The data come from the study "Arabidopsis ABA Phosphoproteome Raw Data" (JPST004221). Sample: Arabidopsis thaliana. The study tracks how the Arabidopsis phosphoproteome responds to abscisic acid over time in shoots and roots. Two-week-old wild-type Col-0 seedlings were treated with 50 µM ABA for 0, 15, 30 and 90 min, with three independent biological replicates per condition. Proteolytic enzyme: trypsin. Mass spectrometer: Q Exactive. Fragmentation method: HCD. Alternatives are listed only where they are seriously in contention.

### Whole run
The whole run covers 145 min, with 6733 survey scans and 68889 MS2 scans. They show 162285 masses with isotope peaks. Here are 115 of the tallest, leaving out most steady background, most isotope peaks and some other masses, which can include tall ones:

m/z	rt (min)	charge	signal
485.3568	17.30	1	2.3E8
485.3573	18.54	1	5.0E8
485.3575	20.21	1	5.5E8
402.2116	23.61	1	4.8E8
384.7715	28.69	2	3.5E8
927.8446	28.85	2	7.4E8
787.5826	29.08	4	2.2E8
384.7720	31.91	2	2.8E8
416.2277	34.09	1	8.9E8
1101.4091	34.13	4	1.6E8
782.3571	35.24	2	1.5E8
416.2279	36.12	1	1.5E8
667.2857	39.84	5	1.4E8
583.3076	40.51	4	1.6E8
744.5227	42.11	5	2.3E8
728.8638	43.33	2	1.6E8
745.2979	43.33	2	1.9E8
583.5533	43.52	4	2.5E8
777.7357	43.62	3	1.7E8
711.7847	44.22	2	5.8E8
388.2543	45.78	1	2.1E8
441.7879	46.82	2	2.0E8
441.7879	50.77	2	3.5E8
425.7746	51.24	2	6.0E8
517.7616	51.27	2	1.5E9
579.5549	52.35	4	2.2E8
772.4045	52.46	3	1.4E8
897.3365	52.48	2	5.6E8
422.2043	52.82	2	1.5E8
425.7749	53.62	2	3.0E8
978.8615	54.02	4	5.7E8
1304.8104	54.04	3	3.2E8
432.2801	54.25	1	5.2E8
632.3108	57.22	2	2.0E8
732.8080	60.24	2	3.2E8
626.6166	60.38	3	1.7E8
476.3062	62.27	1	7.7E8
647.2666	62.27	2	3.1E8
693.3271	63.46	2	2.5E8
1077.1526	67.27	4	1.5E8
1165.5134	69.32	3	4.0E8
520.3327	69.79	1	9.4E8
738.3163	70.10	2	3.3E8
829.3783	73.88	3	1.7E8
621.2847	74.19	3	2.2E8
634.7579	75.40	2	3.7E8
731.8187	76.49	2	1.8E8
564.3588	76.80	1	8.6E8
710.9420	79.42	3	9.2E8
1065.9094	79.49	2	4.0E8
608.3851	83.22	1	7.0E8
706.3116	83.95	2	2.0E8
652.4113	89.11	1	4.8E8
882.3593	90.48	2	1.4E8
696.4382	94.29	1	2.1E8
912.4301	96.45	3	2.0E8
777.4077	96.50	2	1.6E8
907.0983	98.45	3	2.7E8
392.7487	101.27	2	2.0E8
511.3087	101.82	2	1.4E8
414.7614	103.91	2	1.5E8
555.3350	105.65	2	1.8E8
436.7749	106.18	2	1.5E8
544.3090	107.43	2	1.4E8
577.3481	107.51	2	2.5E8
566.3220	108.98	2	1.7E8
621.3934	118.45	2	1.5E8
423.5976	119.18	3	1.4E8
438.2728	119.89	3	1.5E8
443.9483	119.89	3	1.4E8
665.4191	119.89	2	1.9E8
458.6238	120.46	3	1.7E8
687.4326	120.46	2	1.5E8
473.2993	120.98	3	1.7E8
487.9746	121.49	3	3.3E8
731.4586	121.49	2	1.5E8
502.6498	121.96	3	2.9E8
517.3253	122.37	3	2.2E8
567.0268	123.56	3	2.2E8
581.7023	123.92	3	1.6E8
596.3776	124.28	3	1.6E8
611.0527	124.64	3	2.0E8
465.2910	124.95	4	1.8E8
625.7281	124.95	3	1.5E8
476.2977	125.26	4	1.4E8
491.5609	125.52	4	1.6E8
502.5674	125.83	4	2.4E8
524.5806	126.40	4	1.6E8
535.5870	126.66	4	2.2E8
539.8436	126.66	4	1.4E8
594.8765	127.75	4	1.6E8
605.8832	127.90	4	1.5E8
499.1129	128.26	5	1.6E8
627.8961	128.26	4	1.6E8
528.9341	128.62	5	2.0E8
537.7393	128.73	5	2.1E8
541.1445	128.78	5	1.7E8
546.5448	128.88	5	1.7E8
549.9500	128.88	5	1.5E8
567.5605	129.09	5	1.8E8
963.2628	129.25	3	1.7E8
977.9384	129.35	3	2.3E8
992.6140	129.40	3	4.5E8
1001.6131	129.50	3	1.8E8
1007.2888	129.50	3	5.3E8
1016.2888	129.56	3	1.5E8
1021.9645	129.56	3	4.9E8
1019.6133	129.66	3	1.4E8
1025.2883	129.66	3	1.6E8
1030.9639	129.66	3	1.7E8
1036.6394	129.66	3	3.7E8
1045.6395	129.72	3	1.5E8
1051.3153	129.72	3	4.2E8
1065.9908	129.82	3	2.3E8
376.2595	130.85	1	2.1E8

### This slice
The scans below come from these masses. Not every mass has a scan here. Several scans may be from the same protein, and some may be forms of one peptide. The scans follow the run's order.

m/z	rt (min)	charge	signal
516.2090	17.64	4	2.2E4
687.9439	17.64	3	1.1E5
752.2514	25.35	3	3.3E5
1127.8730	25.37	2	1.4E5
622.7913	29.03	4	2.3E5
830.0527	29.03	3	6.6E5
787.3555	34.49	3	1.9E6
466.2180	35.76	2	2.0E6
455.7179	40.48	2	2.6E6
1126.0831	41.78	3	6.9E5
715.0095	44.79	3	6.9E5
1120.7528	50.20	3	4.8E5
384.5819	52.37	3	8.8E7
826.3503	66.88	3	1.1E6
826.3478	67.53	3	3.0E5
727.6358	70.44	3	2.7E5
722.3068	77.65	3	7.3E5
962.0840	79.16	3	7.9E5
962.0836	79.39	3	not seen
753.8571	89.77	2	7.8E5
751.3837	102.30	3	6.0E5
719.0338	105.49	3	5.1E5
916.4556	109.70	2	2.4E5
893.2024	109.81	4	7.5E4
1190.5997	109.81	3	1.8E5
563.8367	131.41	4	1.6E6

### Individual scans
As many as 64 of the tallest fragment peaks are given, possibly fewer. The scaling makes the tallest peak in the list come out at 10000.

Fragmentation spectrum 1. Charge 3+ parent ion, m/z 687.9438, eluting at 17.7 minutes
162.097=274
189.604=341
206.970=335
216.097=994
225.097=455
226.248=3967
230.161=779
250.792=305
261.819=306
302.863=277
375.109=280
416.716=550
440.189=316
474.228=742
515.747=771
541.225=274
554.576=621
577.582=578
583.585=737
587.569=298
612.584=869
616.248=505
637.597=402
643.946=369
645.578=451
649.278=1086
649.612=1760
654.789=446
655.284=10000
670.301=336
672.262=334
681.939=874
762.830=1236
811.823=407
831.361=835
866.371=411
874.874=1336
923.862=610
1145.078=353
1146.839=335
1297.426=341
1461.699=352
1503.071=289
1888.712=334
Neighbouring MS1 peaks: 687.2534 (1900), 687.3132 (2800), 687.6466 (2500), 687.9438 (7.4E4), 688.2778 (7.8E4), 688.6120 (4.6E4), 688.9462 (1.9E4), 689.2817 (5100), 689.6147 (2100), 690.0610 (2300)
Ranking:
1. SQSHSEYDT[Phospho]DEEDRRK, very strong
Source protein: Folate-sensitive fragile site protein (DL3556W, F4JJC3)
Fragment ions: 216.097 = b2, 225.097 = internal SH, 230.161 = y3^2, 416.716 = y6^2, 440.189 = b4, 474.228 = y7^2, 515.747 = y8-H3PO4^2, 616.248 = y14^3, 654.789 = y10-H3PO4^2, 655.284 = prec-H3PO4^3, 681.939 = prec-H2O^3, 762.830 = y12-H3PO4^2, 811.823 = y12^2, 831.361 = y13-H3PO4^2, 874.874 = y14-H3PO4^2, 923.862 = y14^2

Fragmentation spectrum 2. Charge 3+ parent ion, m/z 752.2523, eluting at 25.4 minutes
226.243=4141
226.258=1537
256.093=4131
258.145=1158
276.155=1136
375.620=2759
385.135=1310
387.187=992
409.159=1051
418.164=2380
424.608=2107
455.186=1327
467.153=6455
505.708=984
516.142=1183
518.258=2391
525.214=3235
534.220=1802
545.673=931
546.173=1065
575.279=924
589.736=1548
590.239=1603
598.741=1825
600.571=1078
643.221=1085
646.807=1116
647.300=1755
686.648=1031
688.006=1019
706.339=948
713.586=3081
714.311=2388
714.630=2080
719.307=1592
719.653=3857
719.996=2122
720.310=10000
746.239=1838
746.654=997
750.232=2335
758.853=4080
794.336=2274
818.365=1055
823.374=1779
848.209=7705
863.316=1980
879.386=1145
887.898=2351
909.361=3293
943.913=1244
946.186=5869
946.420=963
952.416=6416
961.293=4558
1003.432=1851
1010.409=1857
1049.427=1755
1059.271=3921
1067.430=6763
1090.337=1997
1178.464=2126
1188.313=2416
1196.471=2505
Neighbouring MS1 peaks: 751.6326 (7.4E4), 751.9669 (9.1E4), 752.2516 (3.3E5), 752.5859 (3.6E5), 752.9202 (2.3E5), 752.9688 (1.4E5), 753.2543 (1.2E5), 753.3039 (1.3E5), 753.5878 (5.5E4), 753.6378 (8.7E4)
Ranking:
1. HEDS[Phospho]DS[Phospho]DIEGTDM[Oxidation]ENQEK, very strong
Source protein: Dehydrodolichyl diphosphate synthase 6 (At2g17570, Q8S2T1)
Fragment ions: 258.145 = y2-H2O, 276.155 = y2, 387.187 = y3-NH3, 424.608 = b7-H3PO4^2, 455.186 = y7^2, 505.708 = y8^2, 518.258 = y4, 525.214 = y9-H2O^2, 534.220 = y9^2, 545.673 = b9-H3PO4^2, 546.173 = b9-H3PO4^2 M+1, 589.736 = y10-H2O^2, 590.239 = y10-H2O^2 M+1, 598.741 = y10^2, 647.300 = y5, 794.336 = y6, 848.209 = b7-H3PO4, 909.361 = y7, 946.186 = b7, 961.293 = b8-H3PO4, 1003.432 = y9-CH4SO, 1010.409 = y8, 1049.427 = y9-H2O, 1059.271 = b8, 1067.430 = y9, 1090.337 = b9-H3PO4, 1178.464 = y10-H2O, 1188.313 = b9, 1196.471 = y10

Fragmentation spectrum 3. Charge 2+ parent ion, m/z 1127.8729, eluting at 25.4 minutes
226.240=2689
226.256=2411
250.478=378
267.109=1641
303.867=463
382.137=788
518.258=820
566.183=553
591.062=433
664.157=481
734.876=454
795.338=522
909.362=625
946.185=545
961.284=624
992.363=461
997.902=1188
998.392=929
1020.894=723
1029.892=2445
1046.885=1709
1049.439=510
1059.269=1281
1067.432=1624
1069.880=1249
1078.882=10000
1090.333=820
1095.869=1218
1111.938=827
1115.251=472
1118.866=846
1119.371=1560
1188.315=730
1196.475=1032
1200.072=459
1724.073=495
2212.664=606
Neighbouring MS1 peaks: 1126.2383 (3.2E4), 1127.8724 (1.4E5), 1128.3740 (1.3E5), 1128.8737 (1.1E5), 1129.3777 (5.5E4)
Same neutral mass as scan 2, at another charge and at about the same time. Shared peaks include that scan's b7, b8, b9, y4, y7, y9 and y10.
Ranking:
1. HEDS[Phospho]DS[Phospho]DIEGTDM[Oxidation]ENQEK, strong
Source protein: Dehydrodolichyl diphosphate synthase 6 (At2g17570, Q8S2T1)
Fragment ions: 267.109 = b2, 382.137 = b3, 518.258 = y4, 566.183 = b5-H3PO4, 664.157 = b5, 909.362 = y7, 946.185 = b7, 1059.269 = b8, 1067.432 = y9, 1078.882 = prec-H3PO4^2, 1090.333 = b9-H3PO4, 1095.869 = prec-CH4SO^2, 1118.866 = prec-H2O^2, 1119.371 = prec-H2O^2 M+1, 1188.315 = b9, 1196.475 = y10

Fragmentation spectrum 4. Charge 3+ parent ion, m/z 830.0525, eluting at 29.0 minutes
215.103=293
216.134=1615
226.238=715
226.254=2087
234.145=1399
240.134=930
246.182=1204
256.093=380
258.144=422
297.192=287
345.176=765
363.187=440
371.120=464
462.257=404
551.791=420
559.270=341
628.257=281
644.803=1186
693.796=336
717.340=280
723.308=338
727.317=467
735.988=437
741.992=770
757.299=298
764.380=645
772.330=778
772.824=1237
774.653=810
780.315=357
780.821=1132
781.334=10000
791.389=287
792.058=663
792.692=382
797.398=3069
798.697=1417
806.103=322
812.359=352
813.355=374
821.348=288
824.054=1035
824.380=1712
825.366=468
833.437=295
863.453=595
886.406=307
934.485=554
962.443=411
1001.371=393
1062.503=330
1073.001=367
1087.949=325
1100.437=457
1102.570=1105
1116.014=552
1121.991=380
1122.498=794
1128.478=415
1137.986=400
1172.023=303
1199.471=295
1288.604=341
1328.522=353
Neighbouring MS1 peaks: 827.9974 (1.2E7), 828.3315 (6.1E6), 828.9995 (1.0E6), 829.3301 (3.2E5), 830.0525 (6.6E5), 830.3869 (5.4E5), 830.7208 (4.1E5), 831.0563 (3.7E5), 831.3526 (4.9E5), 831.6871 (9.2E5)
Ranking:
1. KESATAESASKES[Phospho]PAAVQTSSDVK, strong
Source protein: YTH domain-containing protein ECT2 (ECT2, Q9LJE5)
Fragment ions: 240.134 = b2-H2O, 246.182 = y2, 258.144 = b2, 345.176 = b3, 551.791 = y11^2, 644.803 = b13-H3PO4^2, 693.796 = b13^2, 717.340 = b7, 764.380 = y7, 797.398 = prec-H3PO4^3, 813.355 = b16^2, 824.054 = prec-H2O^3, 824.380 = prec-NH3^3, 863.453 = y8, 886.406 = y17^2, 934.485 = y9, 962.443 = b10, 1073.001 = b22-H3PO4^2, 1102.570 = y11, 1116.014 = y22^2, 1121.991 = b22^2, 1122.498 = b22^2 M+1, 1172.023 = y23-NH3^2, 1288.604 = b13-H3PO4

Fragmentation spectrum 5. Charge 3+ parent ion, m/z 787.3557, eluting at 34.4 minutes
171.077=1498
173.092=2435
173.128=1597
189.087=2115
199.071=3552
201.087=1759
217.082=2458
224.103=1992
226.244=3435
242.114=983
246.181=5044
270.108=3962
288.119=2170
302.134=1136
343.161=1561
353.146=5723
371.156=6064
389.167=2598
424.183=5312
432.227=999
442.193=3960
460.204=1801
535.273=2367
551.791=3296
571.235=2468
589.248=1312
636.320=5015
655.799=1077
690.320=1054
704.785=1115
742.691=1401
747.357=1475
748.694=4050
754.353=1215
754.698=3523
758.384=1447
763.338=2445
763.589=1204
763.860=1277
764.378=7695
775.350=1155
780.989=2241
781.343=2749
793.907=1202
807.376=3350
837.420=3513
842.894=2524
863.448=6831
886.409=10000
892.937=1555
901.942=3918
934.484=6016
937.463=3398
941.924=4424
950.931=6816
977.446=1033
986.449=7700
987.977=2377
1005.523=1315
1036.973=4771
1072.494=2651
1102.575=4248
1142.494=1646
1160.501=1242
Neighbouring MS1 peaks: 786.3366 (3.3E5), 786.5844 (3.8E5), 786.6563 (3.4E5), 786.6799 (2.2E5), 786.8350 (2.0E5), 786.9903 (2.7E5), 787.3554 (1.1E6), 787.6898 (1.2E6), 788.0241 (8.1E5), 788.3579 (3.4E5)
Relative to scan 4, this peptide measures about 128.09 Da lighter. Recurring here: that scan's y2, y7, y8, y9, y11, y11^2 and y17^2. Shifted by that mass: scan 4's b3 to 217.082 (b2 here), b7 to 589.248 (b6 here).
Ranking:
1. ESATAESASKES[Phospho]PAAVQTSSDVK, strong
2. ESATAESAS[Phospho]KESPAAVQTSSDVK, very weak
Positional isomers that this scan does not fully resolve.
Source protein: YTH domain-containing protein ECT2 (ECT2, Q9LJE5)
Fragment ions (top candidate): 173.092 = internal AT, 189.087 = a2, 199.071 = b2-H2O, 201.087 = internal AE, 217.082 = b2, 246.181 = y2, 270.108 = b3-H2O, 288.119 = b3, 302.134 = internal TAE, 371.156 = b4-H2O, 389.167 = b4, 432.227 = y8^2, 442.193 = b5-H2O, 460.204 = b5, 535.273 = y5, 551.791 = y11^2, 571.235 = b6-H2O, 589.248 = b6, 636.320 = y6, 704.785 = b14-H2O^2, 747.357 = y7-NH3, 754.698 = prec-H3PO4^3, 758.384 = y15-H3PO4^2, 763.860 = y14^2, 764.378 = y7, 793.907 = y16-H3PO4^2, 807.376 = y15^2, 837.420 = y17-H3PO4^2, 842.894 = y16^2, 863.448 = y8, 886.409 = y17^2, 901.942 = y18-H3PO4^2, 934.484 = y9, 937.463 = y19-H3PO4^2, 941.924 = y18-H2O^2, 950.931 = y18^2, 977.446 = y19-H2O^2, 986.449 = y19^2, 987.977 = y20-H3PO4^2, 1005.523 = y10, 1036.973 = y20^2, 1072.494 = y21^2, 1102.575 = y11, 1160.501 = b12-H3PO4

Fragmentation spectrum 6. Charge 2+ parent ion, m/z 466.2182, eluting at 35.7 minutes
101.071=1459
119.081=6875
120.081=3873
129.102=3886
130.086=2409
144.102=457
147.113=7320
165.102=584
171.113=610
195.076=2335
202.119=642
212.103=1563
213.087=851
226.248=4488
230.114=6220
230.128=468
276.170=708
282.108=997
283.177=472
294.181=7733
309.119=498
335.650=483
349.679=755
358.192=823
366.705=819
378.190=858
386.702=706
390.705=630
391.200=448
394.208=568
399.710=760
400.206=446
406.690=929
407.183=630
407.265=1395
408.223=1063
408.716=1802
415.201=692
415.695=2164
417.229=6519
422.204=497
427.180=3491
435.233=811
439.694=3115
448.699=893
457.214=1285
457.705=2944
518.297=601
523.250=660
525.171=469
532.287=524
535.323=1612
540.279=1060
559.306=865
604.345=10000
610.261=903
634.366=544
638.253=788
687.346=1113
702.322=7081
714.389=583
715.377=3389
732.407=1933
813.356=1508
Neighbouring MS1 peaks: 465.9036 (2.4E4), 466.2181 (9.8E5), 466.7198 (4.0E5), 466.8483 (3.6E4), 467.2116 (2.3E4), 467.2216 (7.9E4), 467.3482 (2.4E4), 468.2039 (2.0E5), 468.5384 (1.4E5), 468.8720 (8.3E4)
Ranking:
1. TQS[Phospho]QIFK, very strong
Source protein: ABC transporter G family member 24 (ABCG24, Q9MAG3) (or a close relative)
Fragment ions: 101.071 = imm. Q, 120.081 = imm. F, 129.102 = y1-H2O, 130.086 = y1-NH3, 147.113 = y1, 202.119 = a2, 212.103 = b2-H2O, 213.087 = b2-NH3, 230.114 = b2, 276.170 = y2-H2O, 294.181 = y2, 366.705 = y6-H3PO4^2, 406.690 = y6-H2O^2, 407.183 = y6-NH3^2, 407.265 = y3, 415.695 = y6^2, 417.229 = prec-H3PO4^2, 457.214 = prec-H2O^2, 457.705 = prec-NH3^2, 518.297 = y4-NH3, 525.171 = b4, 535.323 = y4, 540.279 = b5-H3PO4, 604.345 = y5-H3PO4, 610.261 = a5, 638.253 = b5, 687.346 = b6-H3PO4, 702.322 = y5, 732.407 = y6-H3PO4, 813.356 = y6-NH3

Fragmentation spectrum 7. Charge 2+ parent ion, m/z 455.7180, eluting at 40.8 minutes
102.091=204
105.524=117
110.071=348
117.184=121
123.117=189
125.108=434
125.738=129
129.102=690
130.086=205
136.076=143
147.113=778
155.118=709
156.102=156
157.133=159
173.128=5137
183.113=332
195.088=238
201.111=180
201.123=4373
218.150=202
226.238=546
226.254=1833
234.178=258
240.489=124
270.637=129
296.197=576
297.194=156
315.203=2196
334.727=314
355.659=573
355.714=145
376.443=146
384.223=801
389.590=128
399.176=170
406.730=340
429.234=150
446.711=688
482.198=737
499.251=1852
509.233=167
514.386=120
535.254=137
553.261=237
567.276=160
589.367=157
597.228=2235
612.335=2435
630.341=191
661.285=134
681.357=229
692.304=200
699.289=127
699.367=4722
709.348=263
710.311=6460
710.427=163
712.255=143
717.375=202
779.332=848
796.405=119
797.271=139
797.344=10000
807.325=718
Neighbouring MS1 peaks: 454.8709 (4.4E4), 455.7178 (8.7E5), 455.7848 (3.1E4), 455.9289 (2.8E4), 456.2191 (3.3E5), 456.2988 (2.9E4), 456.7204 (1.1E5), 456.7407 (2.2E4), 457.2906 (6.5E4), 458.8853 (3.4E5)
Ranking:
1. LSLDS[Phospho]PAK, very strong
Source protein: YTH domain-containing protein ECT2 (ECT2, Q9LJE5)
Fragment ions: 129.102 = y1-H2O, 130.086 = y1-NH3, 147.113 = y1, 173.128 = a2, 183.113 = b2-H2O, 201.123 = b2, 218.150 = y2, 296.197 = b3-H2O, 297.194 = y3-H2O, 315.203 = y3, 355.659 = y6^2, 384.223 = y4-H3PO4, 399.176 = y7^2, 406.730 = prec-H3PO4^2, 429.234 = b4, 446.711 = prec-H2O^2, 482.198 = y4, 499.251 = y5-H3PO4, 597.228 = y5, 612.335 = y6-H3PO4, 692.304 = y6-H2O, 699.367 = y7-H3PO4, 710.311 = y6, 779.332 = y7-H2O, 797.344 = y7

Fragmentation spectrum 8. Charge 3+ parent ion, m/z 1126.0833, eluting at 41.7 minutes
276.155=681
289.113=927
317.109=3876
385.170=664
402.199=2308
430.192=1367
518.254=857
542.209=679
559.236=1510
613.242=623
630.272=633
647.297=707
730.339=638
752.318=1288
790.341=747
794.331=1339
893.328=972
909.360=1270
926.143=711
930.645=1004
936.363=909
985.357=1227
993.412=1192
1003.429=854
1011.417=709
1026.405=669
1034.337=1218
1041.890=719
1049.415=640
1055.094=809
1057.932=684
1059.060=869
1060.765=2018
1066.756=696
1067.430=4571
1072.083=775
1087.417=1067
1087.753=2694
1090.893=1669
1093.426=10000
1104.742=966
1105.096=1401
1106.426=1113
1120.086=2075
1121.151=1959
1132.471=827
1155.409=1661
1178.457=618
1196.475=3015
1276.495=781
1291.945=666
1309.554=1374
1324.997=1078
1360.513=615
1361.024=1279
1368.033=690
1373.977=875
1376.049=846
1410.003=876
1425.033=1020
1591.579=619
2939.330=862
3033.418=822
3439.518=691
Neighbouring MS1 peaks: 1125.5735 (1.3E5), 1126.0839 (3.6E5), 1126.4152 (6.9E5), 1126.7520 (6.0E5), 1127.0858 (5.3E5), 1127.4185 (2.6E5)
Relative to scan 2, this peptide measures about 1121.49 Da heavier. The peaks in common include scan 2's y2, y4, y5, y6, y7, y9 and y10.
Ranking:
1. SDNIEASNYKHEDS[Phospho]DS[Phospho]DIEGTDM[Oxidation]ENQEK, strong
Source protein: Dehydrodolichyl diphosphate synthase 6 (At2g17570, Q8S2T1)
Fragment ions: 276.155 = y2, 289.113 = a3, 317.109 = b3, 402.199 = a4, 430.192 = b4, 518.254 = y4, 542.209 = b5-NH3, 559.236 = b5, 613.242 = b6-NH3, 630.272 = b6, 647.297 = y5, 730.339 = y6-CH4SO, 752.318 = b13^2, 794.331 = y6, 893.328 = b15^2, 909.360 = y7, 985.357 = b17-H3PO4^2, 1003.429 = y9-CH4SO, 1034.337 = b17^2, 1041.890 = b18-H3PO4^2, 1049.415 = y9-H2O, 1067.430 = y9, 1090.893 = b18^2, 1093.426 = prec-H3PO4^3, 1104.742 = prec-CH4SO^3, 1106.426 = b19-H3PO4^2, 1120.086 = prec-H2O^3, 1132.471 = y10-CH4SO, 1155.409 = b19^2, 1178.457 = y10-H2O, 1196.475 = y10, 1291.945 = b22^2, 1309.554 = y11, 1324.997 = y22-H3PO4^2, 1360.513 = y23-H3PO4^2, 1361.024 = y23-H3PO4^2 M+1, 1373.977 = y22^2, 1425.033 = y24-H3PO4^2, 1591.579 = y13

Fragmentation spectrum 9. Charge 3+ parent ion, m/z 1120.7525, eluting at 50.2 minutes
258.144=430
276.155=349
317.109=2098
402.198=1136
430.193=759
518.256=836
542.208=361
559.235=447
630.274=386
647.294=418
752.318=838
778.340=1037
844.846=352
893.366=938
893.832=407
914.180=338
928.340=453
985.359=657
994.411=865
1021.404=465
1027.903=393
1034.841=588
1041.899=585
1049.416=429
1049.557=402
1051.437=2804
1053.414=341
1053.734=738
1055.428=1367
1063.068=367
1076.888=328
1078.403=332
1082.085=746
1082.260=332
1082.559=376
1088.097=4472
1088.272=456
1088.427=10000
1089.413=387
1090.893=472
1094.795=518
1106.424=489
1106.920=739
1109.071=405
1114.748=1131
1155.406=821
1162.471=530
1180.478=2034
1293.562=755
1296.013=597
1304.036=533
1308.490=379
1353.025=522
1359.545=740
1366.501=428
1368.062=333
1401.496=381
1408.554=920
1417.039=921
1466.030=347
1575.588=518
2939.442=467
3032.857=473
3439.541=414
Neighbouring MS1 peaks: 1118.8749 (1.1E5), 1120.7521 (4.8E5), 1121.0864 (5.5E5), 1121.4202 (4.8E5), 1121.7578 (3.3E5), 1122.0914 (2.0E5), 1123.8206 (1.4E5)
Compared with scan 8, the neutral mass is about 15.99 Da lighter. Recurring here: scan 8's b5, b6, b13^2, b18^2, b19^2, y2, y4 and y5. Moved by the same mass: scan 8's y6 to 778.340, y7 to 893.366, y9 to 1051.437, y10 to 1180.478, y11 to 1293.562.
Ranking:
1. SDNIEASNYKHEDS[Phospho]DS[Phospho]DIEGTDMENQEK, strong
2. SDNIEAS[Phospho]NYKHEDSDS[Phospho]DIEGTDMENQEK, very weak
Positional isomers that this scan does not fully resolve.
Source protein: Dehydrodolichyl diphosphate synthase 6 (At2g17570, Q8S2T1)
Fragment ions (top candidate): 258.144 = y2-H2O, 276.155 = y2, 317.109 = b3, 402.198 = a4, 430.193 = b4, 518.256 = y4, 542.208 = b5-NH3, 559.235 = b5, 630.274 = b6, 647.294 = y5, 752.318 = b13^2, 778.340 = y6, 893.366 = y7, 985.359 = b17-H3PO4^2, 994.411 = b9, 1041.899 = b18-H3PO4^2, 1051.437 = y9, 1088.097 = prec-H3PO4^3, 1088.427 = prec-H3PO4^3 M+1, 1090.893 = b18^2, 1106.424 = b19-H3PO4^2, 1106.920 = b19-H3PO4^2 M+1, 1114.748 = prec-H2O^3, 1155.406 = b19^2, 1162.471 = y10-H2O, 1180.478 = y10, 1293.562 = y11, 1308.490 = b23-H3PO4^2, 1401.496 = y23^2, 1417.039 = y24-H3PO4^2, 1466.030 = y24^2, 1575.588 = y13

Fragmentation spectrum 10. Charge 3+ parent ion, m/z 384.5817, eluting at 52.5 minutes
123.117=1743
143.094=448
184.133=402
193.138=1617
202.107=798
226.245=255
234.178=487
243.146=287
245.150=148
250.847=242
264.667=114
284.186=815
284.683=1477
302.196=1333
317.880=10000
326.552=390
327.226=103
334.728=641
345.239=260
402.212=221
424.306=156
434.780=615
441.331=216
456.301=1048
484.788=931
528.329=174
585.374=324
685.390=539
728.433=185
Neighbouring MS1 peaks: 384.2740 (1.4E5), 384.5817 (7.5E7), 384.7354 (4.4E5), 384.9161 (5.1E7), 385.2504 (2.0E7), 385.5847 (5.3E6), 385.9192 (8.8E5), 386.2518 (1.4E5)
Ranking: no confident match

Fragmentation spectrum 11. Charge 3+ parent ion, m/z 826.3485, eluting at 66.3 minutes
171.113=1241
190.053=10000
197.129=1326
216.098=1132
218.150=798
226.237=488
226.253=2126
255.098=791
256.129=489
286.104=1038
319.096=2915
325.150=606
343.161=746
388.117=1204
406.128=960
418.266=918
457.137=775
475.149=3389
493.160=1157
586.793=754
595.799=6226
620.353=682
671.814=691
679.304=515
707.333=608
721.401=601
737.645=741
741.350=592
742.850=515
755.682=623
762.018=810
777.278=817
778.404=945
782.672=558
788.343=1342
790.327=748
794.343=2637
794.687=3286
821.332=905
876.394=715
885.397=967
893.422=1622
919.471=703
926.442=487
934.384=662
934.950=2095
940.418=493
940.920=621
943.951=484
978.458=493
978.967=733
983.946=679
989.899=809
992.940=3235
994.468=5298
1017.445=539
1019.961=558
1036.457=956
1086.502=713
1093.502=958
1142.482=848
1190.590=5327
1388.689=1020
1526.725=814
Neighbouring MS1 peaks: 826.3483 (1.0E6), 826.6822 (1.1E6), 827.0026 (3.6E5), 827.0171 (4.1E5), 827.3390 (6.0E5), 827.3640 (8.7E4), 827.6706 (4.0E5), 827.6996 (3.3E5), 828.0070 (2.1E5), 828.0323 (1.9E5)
Ranking:
1. [Acetyl]-M[Oxidation]ESSPASSSS[Phospho]PTPVTDSSADSLAK, weak
2. [Acetyl]-M[Oxidation]ESSPAS[Phospho]SSSPTPVTDSSADSLAK, very weak
3. [Acetyl]-M[Oxidation]ESSPASSS[Phospho]SPTPVTDSSADSLAK, very weak
4. [Acetyl]-M[Oxidation]ESSPASS[Phospho]SSPTPVTDSSADSLAK, very weak
Positional isomers that this scan does not fully resolve.
Source protein: Selenoprotein O (AXX17_At5g12450, A0A178U9F5)
Fragment ions (top candidate): 190.053 = b1, 197.129 = internal PV, 218.150 = y2, 255.098 = b2-CH4SO, 256.129 = internal SPA, 319.096 = b2, 343.161 = internal SSPA, 388.117 = b3-H2O, 406.128 = b3, 418.266 = y4, 475.149 = b4-H2O, 493.160 = b4, 586.793 = y12-H2O^2, 595.799 = y12^2, 876.394 = y9-NH3, 893.422 = y9, 943.951 = y20-H3PO4^2, 992.940 = y20^2, 994.468 = y10, 1036.457 = y21^2, 1190.590 = y12, 1388.689 = y14

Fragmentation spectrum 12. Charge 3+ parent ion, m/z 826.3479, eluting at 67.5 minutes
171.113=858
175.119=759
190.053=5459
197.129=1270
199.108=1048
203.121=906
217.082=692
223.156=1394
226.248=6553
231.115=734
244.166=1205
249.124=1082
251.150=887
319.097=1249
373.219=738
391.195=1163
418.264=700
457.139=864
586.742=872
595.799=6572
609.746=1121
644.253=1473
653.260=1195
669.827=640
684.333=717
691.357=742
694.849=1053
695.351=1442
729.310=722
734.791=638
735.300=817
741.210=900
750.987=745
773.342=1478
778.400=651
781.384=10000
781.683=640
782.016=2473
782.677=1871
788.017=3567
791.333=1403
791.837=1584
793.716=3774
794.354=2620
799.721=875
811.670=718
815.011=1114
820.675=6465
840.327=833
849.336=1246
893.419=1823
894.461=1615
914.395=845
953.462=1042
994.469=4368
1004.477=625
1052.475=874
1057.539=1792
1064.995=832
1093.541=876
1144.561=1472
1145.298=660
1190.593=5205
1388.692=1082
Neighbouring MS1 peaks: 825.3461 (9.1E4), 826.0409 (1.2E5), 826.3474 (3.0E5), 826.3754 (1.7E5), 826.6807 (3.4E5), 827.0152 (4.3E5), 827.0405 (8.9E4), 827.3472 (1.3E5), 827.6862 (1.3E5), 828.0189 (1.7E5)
Ranking:
1. [Acetyl]-M[Oxidation]ESS[Phospho]PASSSSPTPVTDSSADSLAK, moderate
2. [Acetyl]-M[Oxidation]ES[Phospho]SPASSSSPTPVTDSSADSLAK, very weak
3. [Acetyl]-M[Oxidation]ESSPASSSS[Phospho]PTPVTDSSADSLAK, very weak
Positional isomers that this scan does not fully resolve.
Source protein: Selenoprotein O (AXX17_At5g12450, A0A178U9F5)
Fragment ions (top candidate): 190.053 = b1, 319.097 = b2, 418.264 = y4, 595.799 = y12^2, 691.357 = y7, 694.849 = y14^2, 695.351 = y14^2 M+1, 741.210 = b6, 778.400 = y8, 820.675 = prec-NH3^3, 893.419 = y9, 994.469 = y10, 1093.541 = y11, 1190.593 = y12, 1388.692 = y14

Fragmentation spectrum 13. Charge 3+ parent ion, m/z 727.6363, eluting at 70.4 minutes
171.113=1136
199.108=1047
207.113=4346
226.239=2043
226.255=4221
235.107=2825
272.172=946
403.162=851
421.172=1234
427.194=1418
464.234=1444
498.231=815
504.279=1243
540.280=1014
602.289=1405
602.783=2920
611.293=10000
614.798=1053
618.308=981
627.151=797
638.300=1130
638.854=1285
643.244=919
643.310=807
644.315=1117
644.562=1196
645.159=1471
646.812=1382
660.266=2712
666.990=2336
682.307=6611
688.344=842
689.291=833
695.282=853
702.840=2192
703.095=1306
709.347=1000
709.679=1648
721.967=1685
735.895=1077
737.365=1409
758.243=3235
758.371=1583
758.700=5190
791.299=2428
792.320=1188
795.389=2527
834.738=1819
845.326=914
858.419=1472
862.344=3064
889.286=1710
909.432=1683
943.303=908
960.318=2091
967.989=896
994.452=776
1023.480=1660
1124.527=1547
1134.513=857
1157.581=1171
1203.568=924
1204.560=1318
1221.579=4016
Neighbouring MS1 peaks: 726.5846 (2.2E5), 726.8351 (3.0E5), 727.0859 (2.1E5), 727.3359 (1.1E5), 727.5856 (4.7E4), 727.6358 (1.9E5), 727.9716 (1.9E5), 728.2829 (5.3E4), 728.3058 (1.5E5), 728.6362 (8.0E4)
Ranking:
1. M[Oxidation]S[Phospho]NSELMAPTNNLAM[Oxidation]STEK, moderate
2. M[Oxidation]SNS[Phospho]ELMAPTNNLAM[Oxidation]STEK, very weak
Positional isomers that this scan does not fully resolve.
Source protein: Oxysterol-binding protein-related protein 1C (ORP1C, Q8L751)
Fragment ions (top candidate): 171.113 = internal PT-CO, 199.108 = internal PT, 427.194 = internal PTNN, 464.234 = y4, 540.280 = internal PTNNL, 602.289 = y11-H2O^2, 602.783 = y11-NH3^2, 611.293 = y11^2, 618.308 = y6-CH4SO, 627.151 = b5-H2O, 638.300 = y12-NH3^2, 645.159 = b5, 646.812 = y12^2, 660.266 = b6-H3PO4, 682.307 = y6, 721.967 = prec-NH3^3, 758.243 = b6, 791.299 = b7-H3PO4, 795.389 = y7, 862.344 = b8-H3PO4, 889.286 = b7, 909.432 = y8, 943.303 = b8-NH3, 960.318 = b8, 1023.480 = y9, 1124.527 = y10, 1157.581 = y11-CH4SO, 1203.568 = y11-H2O, 1204.560 = y11-NH3, 1221.579 = y11

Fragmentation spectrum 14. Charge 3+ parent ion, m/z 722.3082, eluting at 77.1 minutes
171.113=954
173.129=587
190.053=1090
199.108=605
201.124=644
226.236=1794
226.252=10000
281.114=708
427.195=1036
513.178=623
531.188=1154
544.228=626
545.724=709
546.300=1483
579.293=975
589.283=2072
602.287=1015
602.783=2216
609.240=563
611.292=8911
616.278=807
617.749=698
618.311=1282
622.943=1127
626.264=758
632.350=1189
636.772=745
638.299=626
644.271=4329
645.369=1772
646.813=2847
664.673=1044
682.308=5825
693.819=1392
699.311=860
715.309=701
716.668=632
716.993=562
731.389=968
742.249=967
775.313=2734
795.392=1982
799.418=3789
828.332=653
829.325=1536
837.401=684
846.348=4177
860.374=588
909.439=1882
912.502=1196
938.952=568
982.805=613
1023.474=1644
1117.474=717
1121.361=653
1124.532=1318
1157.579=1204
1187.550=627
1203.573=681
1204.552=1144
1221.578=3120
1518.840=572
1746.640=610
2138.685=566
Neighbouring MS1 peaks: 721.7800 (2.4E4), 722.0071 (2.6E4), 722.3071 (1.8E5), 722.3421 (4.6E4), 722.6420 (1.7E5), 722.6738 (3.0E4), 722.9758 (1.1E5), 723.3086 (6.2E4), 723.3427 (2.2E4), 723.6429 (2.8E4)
Ranking:
1. MSNS[Phospho]ELMAPTNNLAM[Oxidation]STEK, weak
2. MS[Phospho]NSELMAPTNNLAM[Oxidation]STEK, very weak
Positional isomers that this scan does not fully resolve.
Source protein: Oxysterol-binding protein-related protein 1C (ORP1C, Q8L751)
Fragment ions (top candidate): 171.113 = internal PT-CO, 199.108 = internal PT, 427.195 = internal PTNN, 531.188 = b5-H3PO4, 579.293 = y11-CH4SO^2, 602.287 = y11-H2O^2, 602.783 = y11-NH3^2, 611.292 = y11^2, 618.311 = y6-CH4SO, 638.299 = y12-NH3^2, 644.271 = b6-H3PO4, 646.813 = y12^2, 682.308 = y6, 731.389 = y7-CH4SO, 742.249 = b6, 775.313 = b7-H3PO4, 795.392 = y7, 846.348 = b8-H3PO4, 909.439 = y8, 1023.474 = y9, 1124.532 = y10, 1157.579 = y11-CH4SO, 1203.573 = y11-H2O, 1204.552 = y11-NH3, 1221.578 = y11

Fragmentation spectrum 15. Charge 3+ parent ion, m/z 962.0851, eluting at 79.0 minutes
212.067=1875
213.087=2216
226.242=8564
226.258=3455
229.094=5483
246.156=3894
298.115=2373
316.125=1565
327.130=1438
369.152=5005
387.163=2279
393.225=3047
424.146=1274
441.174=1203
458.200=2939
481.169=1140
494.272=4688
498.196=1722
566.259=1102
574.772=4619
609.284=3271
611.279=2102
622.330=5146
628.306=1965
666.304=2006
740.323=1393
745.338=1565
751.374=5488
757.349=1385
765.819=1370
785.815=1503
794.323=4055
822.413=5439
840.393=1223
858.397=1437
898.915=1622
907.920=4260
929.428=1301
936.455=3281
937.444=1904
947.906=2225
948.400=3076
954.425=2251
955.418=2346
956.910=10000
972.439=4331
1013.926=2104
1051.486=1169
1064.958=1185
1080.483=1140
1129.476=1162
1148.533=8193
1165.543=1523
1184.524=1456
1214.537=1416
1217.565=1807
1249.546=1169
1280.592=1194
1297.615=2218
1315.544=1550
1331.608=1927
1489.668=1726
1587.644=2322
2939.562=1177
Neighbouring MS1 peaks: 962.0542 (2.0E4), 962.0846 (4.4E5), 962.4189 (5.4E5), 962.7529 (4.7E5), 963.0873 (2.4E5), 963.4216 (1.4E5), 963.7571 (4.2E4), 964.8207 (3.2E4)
Ranking:
1. NNSAAGLETNPDLGTNS[Phospho]PDNAEQTFAR, very strong
Source protein: ABC transporter G family member 24 (ABCG24, Q9MAG3)
Fragment ions: 212.067 = b2-NH3, 213.087 = internal PD, 229.094 = b2, 246.156 = y2, 298.115 = b3-H2O, 316.125 = b3, 327.130 = internal NPD, 369.152 = b4-H2O, 387.163 = b4, 393.225 = y3, 441.174 = b5-NH3, 458.200 = b5, 494.272 = y4, 498.196 = b6-NH3, 566.259 = y10-NH3^2, 574.772 = y10^2, 609.284 = y11-H3PO4^2, 611.279 = b7-NH3, 622.330 = y5, 628.306 = b7, 666.304 = y12-H3PO4^2, 740.323 = b8-NH3, 745.338 = y14-H3PO4^2, 751.374 = y6, 757.349 = b8, 765.819 = y13^2, 785.815 = y14-NH3^2, 794.323 = y14^2, 822.413 = y7, 840.393 = b9-H2O, 858.397 = b9, 907.920 = y17-H3PO4^2, 929.428 = prec-H3PO4^3, 936.455 = y8, 947.906 = y17-H2O^2, 948.400 = y17-NH3^2, 954.425 = b10-H2O, 955.418 = b10-NH3, 956.910 = y17^2, 972.439 = b10, 1013.926 = y18^2, 1051.486 = y9, 1148.533 = y10, 1184.524 = b12, 1217.565 = y11-H3PO4, 1249.546 = y23^2, 1297.615 = b13, 1315.544 = y11, 1331.608 = y12-H3PO4, 1489.668 = y14-H3PO4, 1587.644 = y14

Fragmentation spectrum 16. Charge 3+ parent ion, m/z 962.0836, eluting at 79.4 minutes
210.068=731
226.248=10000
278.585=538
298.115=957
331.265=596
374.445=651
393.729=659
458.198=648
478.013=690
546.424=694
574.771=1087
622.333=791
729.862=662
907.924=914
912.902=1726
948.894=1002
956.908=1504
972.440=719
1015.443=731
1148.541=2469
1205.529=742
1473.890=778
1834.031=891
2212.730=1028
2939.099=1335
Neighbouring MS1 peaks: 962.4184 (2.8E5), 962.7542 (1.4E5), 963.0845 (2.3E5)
Same precursor as scan 15 and at about the same time. Shared peaks include that scan's b5, b10, y5, y10, y10^2 and y17^2.
Ranking:
1. NNSAAGLETNPDLGTNS[Phospho]PDNAEQTFAR, weak
2. NNSAAGLETNPDLGT[Phospho]NSPDNAEQTFAR, very weak
Positional isomers that this scan does not fully resolve.
Source protein: ABC transporter G family member 24 (ABCG24, Q9MAG3), if the peptide is right
Fragment ions (top candidate): 298.115 = b3-H2O, 458.198 = b5, 574.771 = y10^2, 622.333 = y5, 907.924 = y17-H3PO4^2, 956.908 = y17^2, 972.440 = b10, 1148.541 = y10, 1205.529 = y22-NH3^2

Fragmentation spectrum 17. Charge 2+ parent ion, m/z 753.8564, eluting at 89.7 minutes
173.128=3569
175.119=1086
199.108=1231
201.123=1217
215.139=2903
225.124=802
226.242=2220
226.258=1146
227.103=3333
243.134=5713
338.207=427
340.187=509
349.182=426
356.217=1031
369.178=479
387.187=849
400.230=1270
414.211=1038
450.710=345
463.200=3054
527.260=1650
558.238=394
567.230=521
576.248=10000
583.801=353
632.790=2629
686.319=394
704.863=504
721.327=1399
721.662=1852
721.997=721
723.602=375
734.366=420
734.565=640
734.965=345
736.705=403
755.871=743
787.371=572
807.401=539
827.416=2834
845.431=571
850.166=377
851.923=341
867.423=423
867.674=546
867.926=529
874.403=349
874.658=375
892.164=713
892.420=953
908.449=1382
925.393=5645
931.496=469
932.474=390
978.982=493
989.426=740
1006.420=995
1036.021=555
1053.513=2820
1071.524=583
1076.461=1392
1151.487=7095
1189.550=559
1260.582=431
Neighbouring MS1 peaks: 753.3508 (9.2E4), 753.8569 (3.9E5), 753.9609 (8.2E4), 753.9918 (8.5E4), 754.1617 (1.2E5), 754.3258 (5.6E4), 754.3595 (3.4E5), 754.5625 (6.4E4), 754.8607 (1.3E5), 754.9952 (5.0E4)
Ranking:
1. ELLPEPFNS[Phospho]PQR, very strong
Source protein: CDT1-like protein b (CDT1B, Q9M1S9)
Fragment ions: 175.119 = y1, 199.108 = internal PE-CO, 215.139 = a2, 225.124 = b2-H2O, 227.103 = internal PE, 243.134 = b2, 338.207 = b3-H2O, 340.187 = internal LPE, 356.217 = b3, 400.230 = y3, 414.211 = y7-H3PO4^2, 463.200 = y7^2, 527.260 = y9-H3PO4^2, 567.230 = y4, 576.248 = y9^2, 583.801 = y10-H3PO4^2, 632.790 = y10^2, 704.863 = prec-H3PO4^2, 827.416 = y7-H3PO4, 925.393 = y7, 1053.513 = y9-H3PO4, 1151.487 = y9

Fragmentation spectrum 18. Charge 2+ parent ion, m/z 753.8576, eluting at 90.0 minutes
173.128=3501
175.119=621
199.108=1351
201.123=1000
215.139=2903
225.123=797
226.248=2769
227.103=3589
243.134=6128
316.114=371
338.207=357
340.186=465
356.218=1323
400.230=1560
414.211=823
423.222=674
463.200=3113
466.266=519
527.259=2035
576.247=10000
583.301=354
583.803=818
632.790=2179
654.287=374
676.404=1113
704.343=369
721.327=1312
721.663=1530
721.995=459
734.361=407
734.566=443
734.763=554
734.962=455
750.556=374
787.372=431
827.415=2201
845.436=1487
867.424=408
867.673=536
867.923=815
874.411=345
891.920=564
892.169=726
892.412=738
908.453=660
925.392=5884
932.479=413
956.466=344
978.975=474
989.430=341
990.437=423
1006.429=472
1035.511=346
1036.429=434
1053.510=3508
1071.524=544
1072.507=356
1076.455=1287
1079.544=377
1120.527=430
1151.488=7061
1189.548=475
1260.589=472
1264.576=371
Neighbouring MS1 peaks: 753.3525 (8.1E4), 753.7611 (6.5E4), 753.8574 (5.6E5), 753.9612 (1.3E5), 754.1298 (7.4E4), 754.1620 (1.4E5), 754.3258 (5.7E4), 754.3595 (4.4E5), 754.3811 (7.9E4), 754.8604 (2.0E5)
Same precursor as scan 17 and at about the same time. Shared peaks include scan 17's b3, y1, y3, y7, y7^2, y9, y9^2 and y10^2.
Ranking:
1. ELLPEPFNS[Phospho]PQR, very strong
Source protein: CDT1-like protein b (CDT1B, Q9M1S9)
Fragment ions: 175.119 = y1, 199.108 = internal PE-CO, 215.139 = a2, 225.123 = b2-H2O, 227.103 = internal PE, 243.134 = b2, 338.207 = b3-H2O, 340.186 = internal LPE, 356.218 = b3, 400.230 = y3, 414.211 = y7-H3PO4^2, 463.200 = y7^2, 527.259 = y9-H3PO4^2, 576.247 = y9^2, 583.301 = y5-H3PO4, 583.803 = y10-H3PO4^2, 632.790 = y10^2, 827.415 = y7-H3PO4, 925.392 = y7, 956.466 = y8-H3PO4, 1036.429 = y8-H2O, 1053.510 = y9-H3PO4, 1151.488 = y9, 1264.576 = y10

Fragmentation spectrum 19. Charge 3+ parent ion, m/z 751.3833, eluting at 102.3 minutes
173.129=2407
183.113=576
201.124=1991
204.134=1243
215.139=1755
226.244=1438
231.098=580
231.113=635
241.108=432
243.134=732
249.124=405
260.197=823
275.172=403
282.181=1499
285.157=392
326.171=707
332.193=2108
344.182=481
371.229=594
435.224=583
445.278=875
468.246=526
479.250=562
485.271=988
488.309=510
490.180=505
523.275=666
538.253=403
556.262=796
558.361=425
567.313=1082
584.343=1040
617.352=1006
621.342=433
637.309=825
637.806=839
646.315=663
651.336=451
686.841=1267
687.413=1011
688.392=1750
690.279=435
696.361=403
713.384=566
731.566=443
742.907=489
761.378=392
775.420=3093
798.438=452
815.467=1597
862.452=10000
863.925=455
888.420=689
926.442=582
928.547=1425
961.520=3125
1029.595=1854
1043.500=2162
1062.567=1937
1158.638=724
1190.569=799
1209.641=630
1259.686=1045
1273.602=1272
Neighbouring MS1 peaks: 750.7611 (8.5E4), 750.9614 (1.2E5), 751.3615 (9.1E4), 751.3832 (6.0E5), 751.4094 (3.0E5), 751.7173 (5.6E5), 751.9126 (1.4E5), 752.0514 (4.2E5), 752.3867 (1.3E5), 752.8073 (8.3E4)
Ranking:
1. VTVANVESGGEFTVSSAEDILK, very strong
Source protein: a variant or close relative of Peroxiredoxin-2B (PRXIIB, Q9XEX2)
Fragment ions: 173.129 = a2, 183.113 = b2-H2O, 201.124 = b2, 231.113 = internal FT-H2O, 249.124 = internal FT, 260.197 = y2, 282.181 = b3-H2O, 285.157 = internal VAN, 371.229 = b4, 435.224 = internal FTVS, 468.246 = b5-NH3, 485.271 = b5, 488.309 = y4, 523.275 = y10-NH3^2, 567.313 = b6-NH3, 584.343 = b6, 617.352 = y5, 688.392 = y6, 696.361 = b7-NH3, 713.384 = b7, 761.378 = y15-H2O^2, 775.420 = y7, 862.452 = y8, 961.520 = y9, 1043.500 = b11, 1062.567 = y10, 1190.569 = b12, 1209.641 = y11, 1273.602 = b13-H2O
Probably co-isolated: ELTETLQEIIGAGK [z=2] - 204.134 = y2, 243.134 = b2, 275.172 = y3, 332.193 = y4, 344.182 = b3, 445.278 = y5, 558.361 = y6, 815.467 = y8, 928.547 = y9, 1029.595 = y10, 1158.638 = y11, 1259.686 = y12

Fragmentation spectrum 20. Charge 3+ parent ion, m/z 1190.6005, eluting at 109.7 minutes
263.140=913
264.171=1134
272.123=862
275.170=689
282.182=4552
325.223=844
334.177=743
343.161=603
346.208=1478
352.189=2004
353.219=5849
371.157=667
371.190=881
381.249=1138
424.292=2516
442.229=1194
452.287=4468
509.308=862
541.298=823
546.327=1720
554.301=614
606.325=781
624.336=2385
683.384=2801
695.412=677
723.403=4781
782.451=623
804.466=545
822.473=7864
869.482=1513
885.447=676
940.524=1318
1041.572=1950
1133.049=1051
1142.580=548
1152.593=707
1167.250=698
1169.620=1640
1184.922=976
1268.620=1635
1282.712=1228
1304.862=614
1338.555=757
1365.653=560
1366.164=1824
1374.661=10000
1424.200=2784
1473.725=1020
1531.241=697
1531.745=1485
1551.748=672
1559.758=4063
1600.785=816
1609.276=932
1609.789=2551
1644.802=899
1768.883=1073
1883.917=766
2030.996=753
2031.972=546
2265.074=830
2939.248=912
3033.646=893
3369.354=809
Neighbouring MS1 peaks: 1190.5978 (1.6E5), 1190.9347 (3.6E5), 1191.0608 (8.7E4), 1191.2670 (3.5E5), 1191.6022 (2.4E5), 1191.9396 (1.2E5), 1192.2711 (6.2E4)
Ranking:
1. APIAVGDVVPDGTISFFDENDQLQTASVHSLAAGK, very strong
Source protein: Peroxiredoxin-2B (PRXIIB, Q9XEX2)
Fragment ions: 264.171 = b3-H2O, 272.123 = internal VGD, 275.170 = y3, 282.182 = b3, 325.223 = a4, 343.161 = internal AVGD, 346.208 = y4, 353.219 = b4, 371.157 = internal PDGT, 371.190 = internal VGDV, 381.249 = internal PIAV, 424.292 = a5, 452.287 = b5, 509.308 = b6, 546.327 = y6, 606.325 = b7-H2O, 624.336 = b7, 683.384 = y7, 695.412 = a8, 723.403 = b8, 782.451 = y8, 804.466 = b9-H2O, 822.473 = b9, 869.482 = y9, 940.524 = y10, 1041.572 = y11, 1133.049 = y21^2, 1152.593 = y12-NH3, 1169.620 = y12, 1184.922 = prec-NH3^3, 1268.620 = y24^2, 1282.712 = y13, 1365.653 = y26-H2O^2, 1366.164 = y26-NH3^2, 1374.661 = y26^2, 1424.200 = y27^2, 1473.725 = y28^2, 1531.241 = y29^2, 1531.745 = y29^2 M+1, 1559.758 = y30^2, 1600.785 = y31-NH3^2, 1609.276 = y31^2, 1609.789 = y31^2 M+1, 1644.802 = y32^2, 1768.883 = y17, 1883.917 = y18, 2030.996 = y19, 2265.074 = y21

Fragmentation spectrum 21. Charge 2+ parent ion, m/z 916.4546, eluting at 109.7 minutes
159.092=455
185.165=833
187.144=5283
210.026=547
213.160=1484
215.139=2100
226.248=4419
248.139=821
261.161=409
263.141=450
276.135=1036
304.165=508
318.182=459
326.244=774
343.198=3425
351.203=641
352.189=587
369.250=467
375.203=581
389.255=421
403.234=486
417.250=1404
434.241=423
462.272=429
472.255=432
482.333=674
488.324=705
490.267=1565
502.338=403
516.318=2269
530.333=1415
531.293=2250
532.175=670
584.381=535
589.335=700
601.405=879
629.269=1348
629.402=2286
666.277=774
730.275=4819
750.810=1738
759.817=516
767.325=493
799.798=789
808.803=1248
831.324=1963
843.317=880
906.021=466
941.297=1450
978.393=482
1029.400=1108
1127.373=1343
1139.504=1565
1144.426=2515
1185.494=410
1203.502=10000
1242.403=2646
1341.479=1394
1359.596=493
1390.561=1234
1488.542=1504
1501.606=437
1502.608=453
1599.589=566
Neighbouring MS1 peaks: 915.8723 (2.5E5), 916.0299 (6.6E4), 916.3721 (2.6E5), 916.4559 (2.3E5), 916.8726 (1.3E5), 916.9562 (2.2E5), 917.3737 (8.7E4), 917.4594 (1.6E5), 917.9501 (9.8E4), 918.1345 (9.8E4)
Ranking:
1. VILFGVPGAFTPTC[Trioxidation]SM[Oxidation]K, strong
Source protein: Peroxiredoxin-2B (PRXIIB, Q9XEX2)
Fragment ions: 185.165 = a2, 213.160 = b2, 276.135 = internal GAF, 304.165 = internal FGV, 318.182 = internal LFG, 326.244 = b3, 417.250 = internal LFGV, 502.338 = a5, 530.333 = b5, 532.175 = y4, 601.405 = a6, 629.402 = b6, 666.277 = y6-CH4SO, 730.275 = y6, 767.325 = y7-CH4SO, 831.324 = y7, 978.393 = y8, 1139.504 = y11-CH4SO, 1185.494 = y11-H2O, 1203.502 = y11, 1359.596 = y13

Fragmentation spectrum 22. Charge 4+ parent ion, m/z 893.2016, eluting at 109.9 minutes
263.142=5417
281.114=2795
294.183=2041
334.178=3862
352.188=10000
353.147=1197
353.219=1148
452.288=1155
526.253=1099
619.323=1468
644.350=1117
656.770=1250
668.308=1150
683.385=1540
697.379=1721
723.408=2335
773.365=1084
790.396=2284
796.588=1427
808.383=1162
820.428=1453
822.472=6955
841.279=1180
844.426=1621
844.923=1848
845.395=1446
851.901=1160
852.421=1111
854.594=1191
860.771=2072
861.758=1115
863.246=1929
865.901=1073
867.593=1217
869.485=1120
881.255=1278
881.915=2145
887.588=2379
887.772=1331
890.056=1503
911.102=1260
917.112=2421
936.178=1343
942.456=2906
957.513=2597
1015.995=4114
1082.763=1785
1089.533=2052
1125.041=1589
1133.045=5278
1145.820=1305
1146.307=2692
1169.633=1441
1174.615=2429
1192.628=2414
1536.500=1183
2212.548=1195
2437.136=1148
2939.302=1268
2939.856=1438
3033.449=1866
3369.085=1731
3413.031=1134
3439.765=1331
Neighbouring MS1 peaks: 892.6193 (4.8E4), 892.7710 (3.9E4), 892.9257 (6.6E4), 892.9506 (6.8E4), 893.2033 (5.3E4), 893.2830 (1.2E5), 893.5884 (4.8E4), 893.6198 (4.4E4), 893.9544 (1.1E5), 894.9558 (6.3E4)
The same neutral mass as scan 20, in a different charge state and at about the same time. The peaks in common include scan 20's b4, b5, b8, b9, y7, y9, y12 and y21^2.
Ranking:
1. APIAVGDVVPDGTISFFDENDQLQTASVHSLAAGK, strong
Source protein: Peroxiredoxin-2B (PRXIIB, Q9XEX2)
Fragment ions: 353.219 = b4, 452.288 = b5, 683.385 = y7, 697.379 = y14-NH3^2, 723.408 = b8, 820.428 = y16^2, 822.472 = b9, 869.485 = y9, 942.456 = y18^2, 1015.995 = y19^2, 1089.533 = y20^2, 1133.045 = y21^2, 1169.633 = y12, 1174.615 = b13-H2O, 1192.628 = b13

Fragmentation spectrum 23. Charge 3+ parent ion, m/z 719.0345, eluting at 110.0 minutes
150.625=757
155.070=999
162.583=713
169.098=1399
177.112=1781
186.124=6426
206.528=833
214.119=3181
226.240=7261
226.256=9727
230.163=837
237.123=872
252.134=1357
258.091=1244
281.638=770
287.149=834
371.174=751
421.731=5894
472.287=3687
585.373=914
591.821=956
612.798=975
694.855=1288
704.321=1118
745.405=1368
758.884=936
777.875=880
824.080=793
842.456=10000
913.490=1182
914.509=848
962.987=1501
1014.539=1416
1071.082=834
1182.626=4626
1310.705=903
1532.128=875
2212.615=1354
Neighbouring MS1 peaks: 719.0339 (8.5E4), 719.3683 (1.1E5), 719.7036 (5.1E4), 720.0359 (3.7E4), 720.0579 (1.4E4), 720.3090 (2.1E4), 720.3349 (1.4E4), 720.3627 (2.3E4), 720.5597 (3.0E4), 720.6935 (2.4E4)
Ranking: unassigned

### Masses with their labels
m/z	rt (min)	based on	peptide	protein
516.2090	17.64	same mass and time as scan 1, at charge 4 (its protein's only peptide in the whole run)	SQSHSEYDT[Phospho]DEEDRRK	Folate-sensitive fragile site protein (F4JJC3) (rests on one peptide)
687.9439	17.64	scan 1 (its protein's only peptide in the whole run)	SQSHSEYDT[Phospho]DEEDRRK	Folate-sensitive fragile site protein (F4JJC3) (rests on one peptide)
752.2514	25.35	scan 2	HEDS[Phospho]DS[Phospho]DIEGTDM[Oxidation]ENQEK	At2g17570
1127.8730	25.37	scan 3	HEDS[Phospho]DS[Phospho]DIEGTDM[Oxidation]ENQEK	At2g17570
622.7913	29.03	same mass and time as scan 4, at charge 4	KESATAESASKES[Phospho]PAAVQTSSDVK	ECT2
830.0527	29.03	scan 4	KESATAESASKES[Phospho]PAAVQTSSDVK	ECT2
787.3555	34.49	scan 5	ESATAESASKES[Phospho]PAAVQTSSDVK (site uncertain)	ECT2
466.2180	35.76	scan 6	TQS[Phospho]QIFK	ABCG24 (or a close relative)
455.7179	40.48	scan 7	LSLDS[Phospho]PAK	ECT2
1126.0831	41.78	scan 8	SDNIEASNYKHEDS[Phospho]DS[Phospho]DIEGTDM[Oxidation]ENQEK	At2g17570
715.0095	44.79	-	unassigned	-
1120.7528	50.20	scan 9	SDNIEASNYKHEDS[Phospho]DS[Phospho]DIEGTDMENQEK (site uncertain)	At2g17570
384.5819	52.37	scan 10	unassigned	-
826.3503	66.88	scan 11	[Acetyl]-M[Oxidation]ESSPASSSS[Phospho]PTPVTDSSADSLAK (site uncertain)	Selenoprotein O (A0A178U9F5)
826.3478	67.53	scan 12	[Acetyl]-M[Oxidation]ESS[Phospho]PASSSSPTPVTDSSADSLAK (site uncertain)	Selenoprotein O (A0A178U9F5)
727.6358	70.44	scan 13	M[Oxidation]S[Phospho]NSELMAPTNNLAM[Oxidation]STEK (site uncertain)	ORP1C
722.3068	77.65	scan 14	MSNS[Phospho]ELMAPTNNLAM[Oxidation]STEK (site uncertain)	ORP1C
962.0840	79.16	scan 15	NNSAAGLETNPDLGTNS[Phospho]PDNAEQTFAR	ABCG24
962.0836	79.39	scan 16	NNSAAGLETNPDLGTNS[Phospho]PDNAEQTFAR (uncertain)	ABCG24, if the peptide is right
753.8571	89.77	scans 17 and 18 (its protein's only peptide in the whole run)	ELLPEPFNS[Phospho]PQR	CDT1B (rests on one peptide)
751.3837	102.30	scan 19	VTVANVESGGEFTVSSAEDILK	a variant or close relative of PRXIIB
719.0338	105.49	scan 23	unassigned	-
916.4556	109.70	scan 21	VILFGVPGAFTPTC[Trioxidation]SM[Oxidation]K	PRXIIB
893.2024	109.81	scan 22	APIAVGDVVPDGTISFFDENDQLQTASVHSLAAGK	PRXIIB
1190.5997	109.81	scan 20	APIAVGDVVPDGTISFFDENDQLQTASVHSLAAGK	PRXIIB
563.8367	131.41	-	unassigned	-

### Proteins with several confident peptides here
- Scans 2, 3, 8 and 9: 2 peptides of Dehydrodolichyl diphosphate synthase 6 (At2g17570, Q8S2T1). These scans cover residues 188-215 of its 295 residues.
- Scans 4, 5 and 7: 3 peptides of YTH domain-containing protein ECT2 (ECT2, Q9LJE5). These scans cover residues 18-25 and 624-647 of its 667 residues.
- Scans 6 and 15: 2 peptides of ABC transporter G family member 24 (ABCG24, Q9MAG3). These scans cover residues 460-466 and 796-822 of its 1109 residues. 1 of the peptides could also come from a close relative. Scan 16 may belong here too.
- Scans 19, 20, 21 and 22: 3 peptides of Peroxiredoxin-2B (PRXIIB, Q9XEX2) or of its close relatives.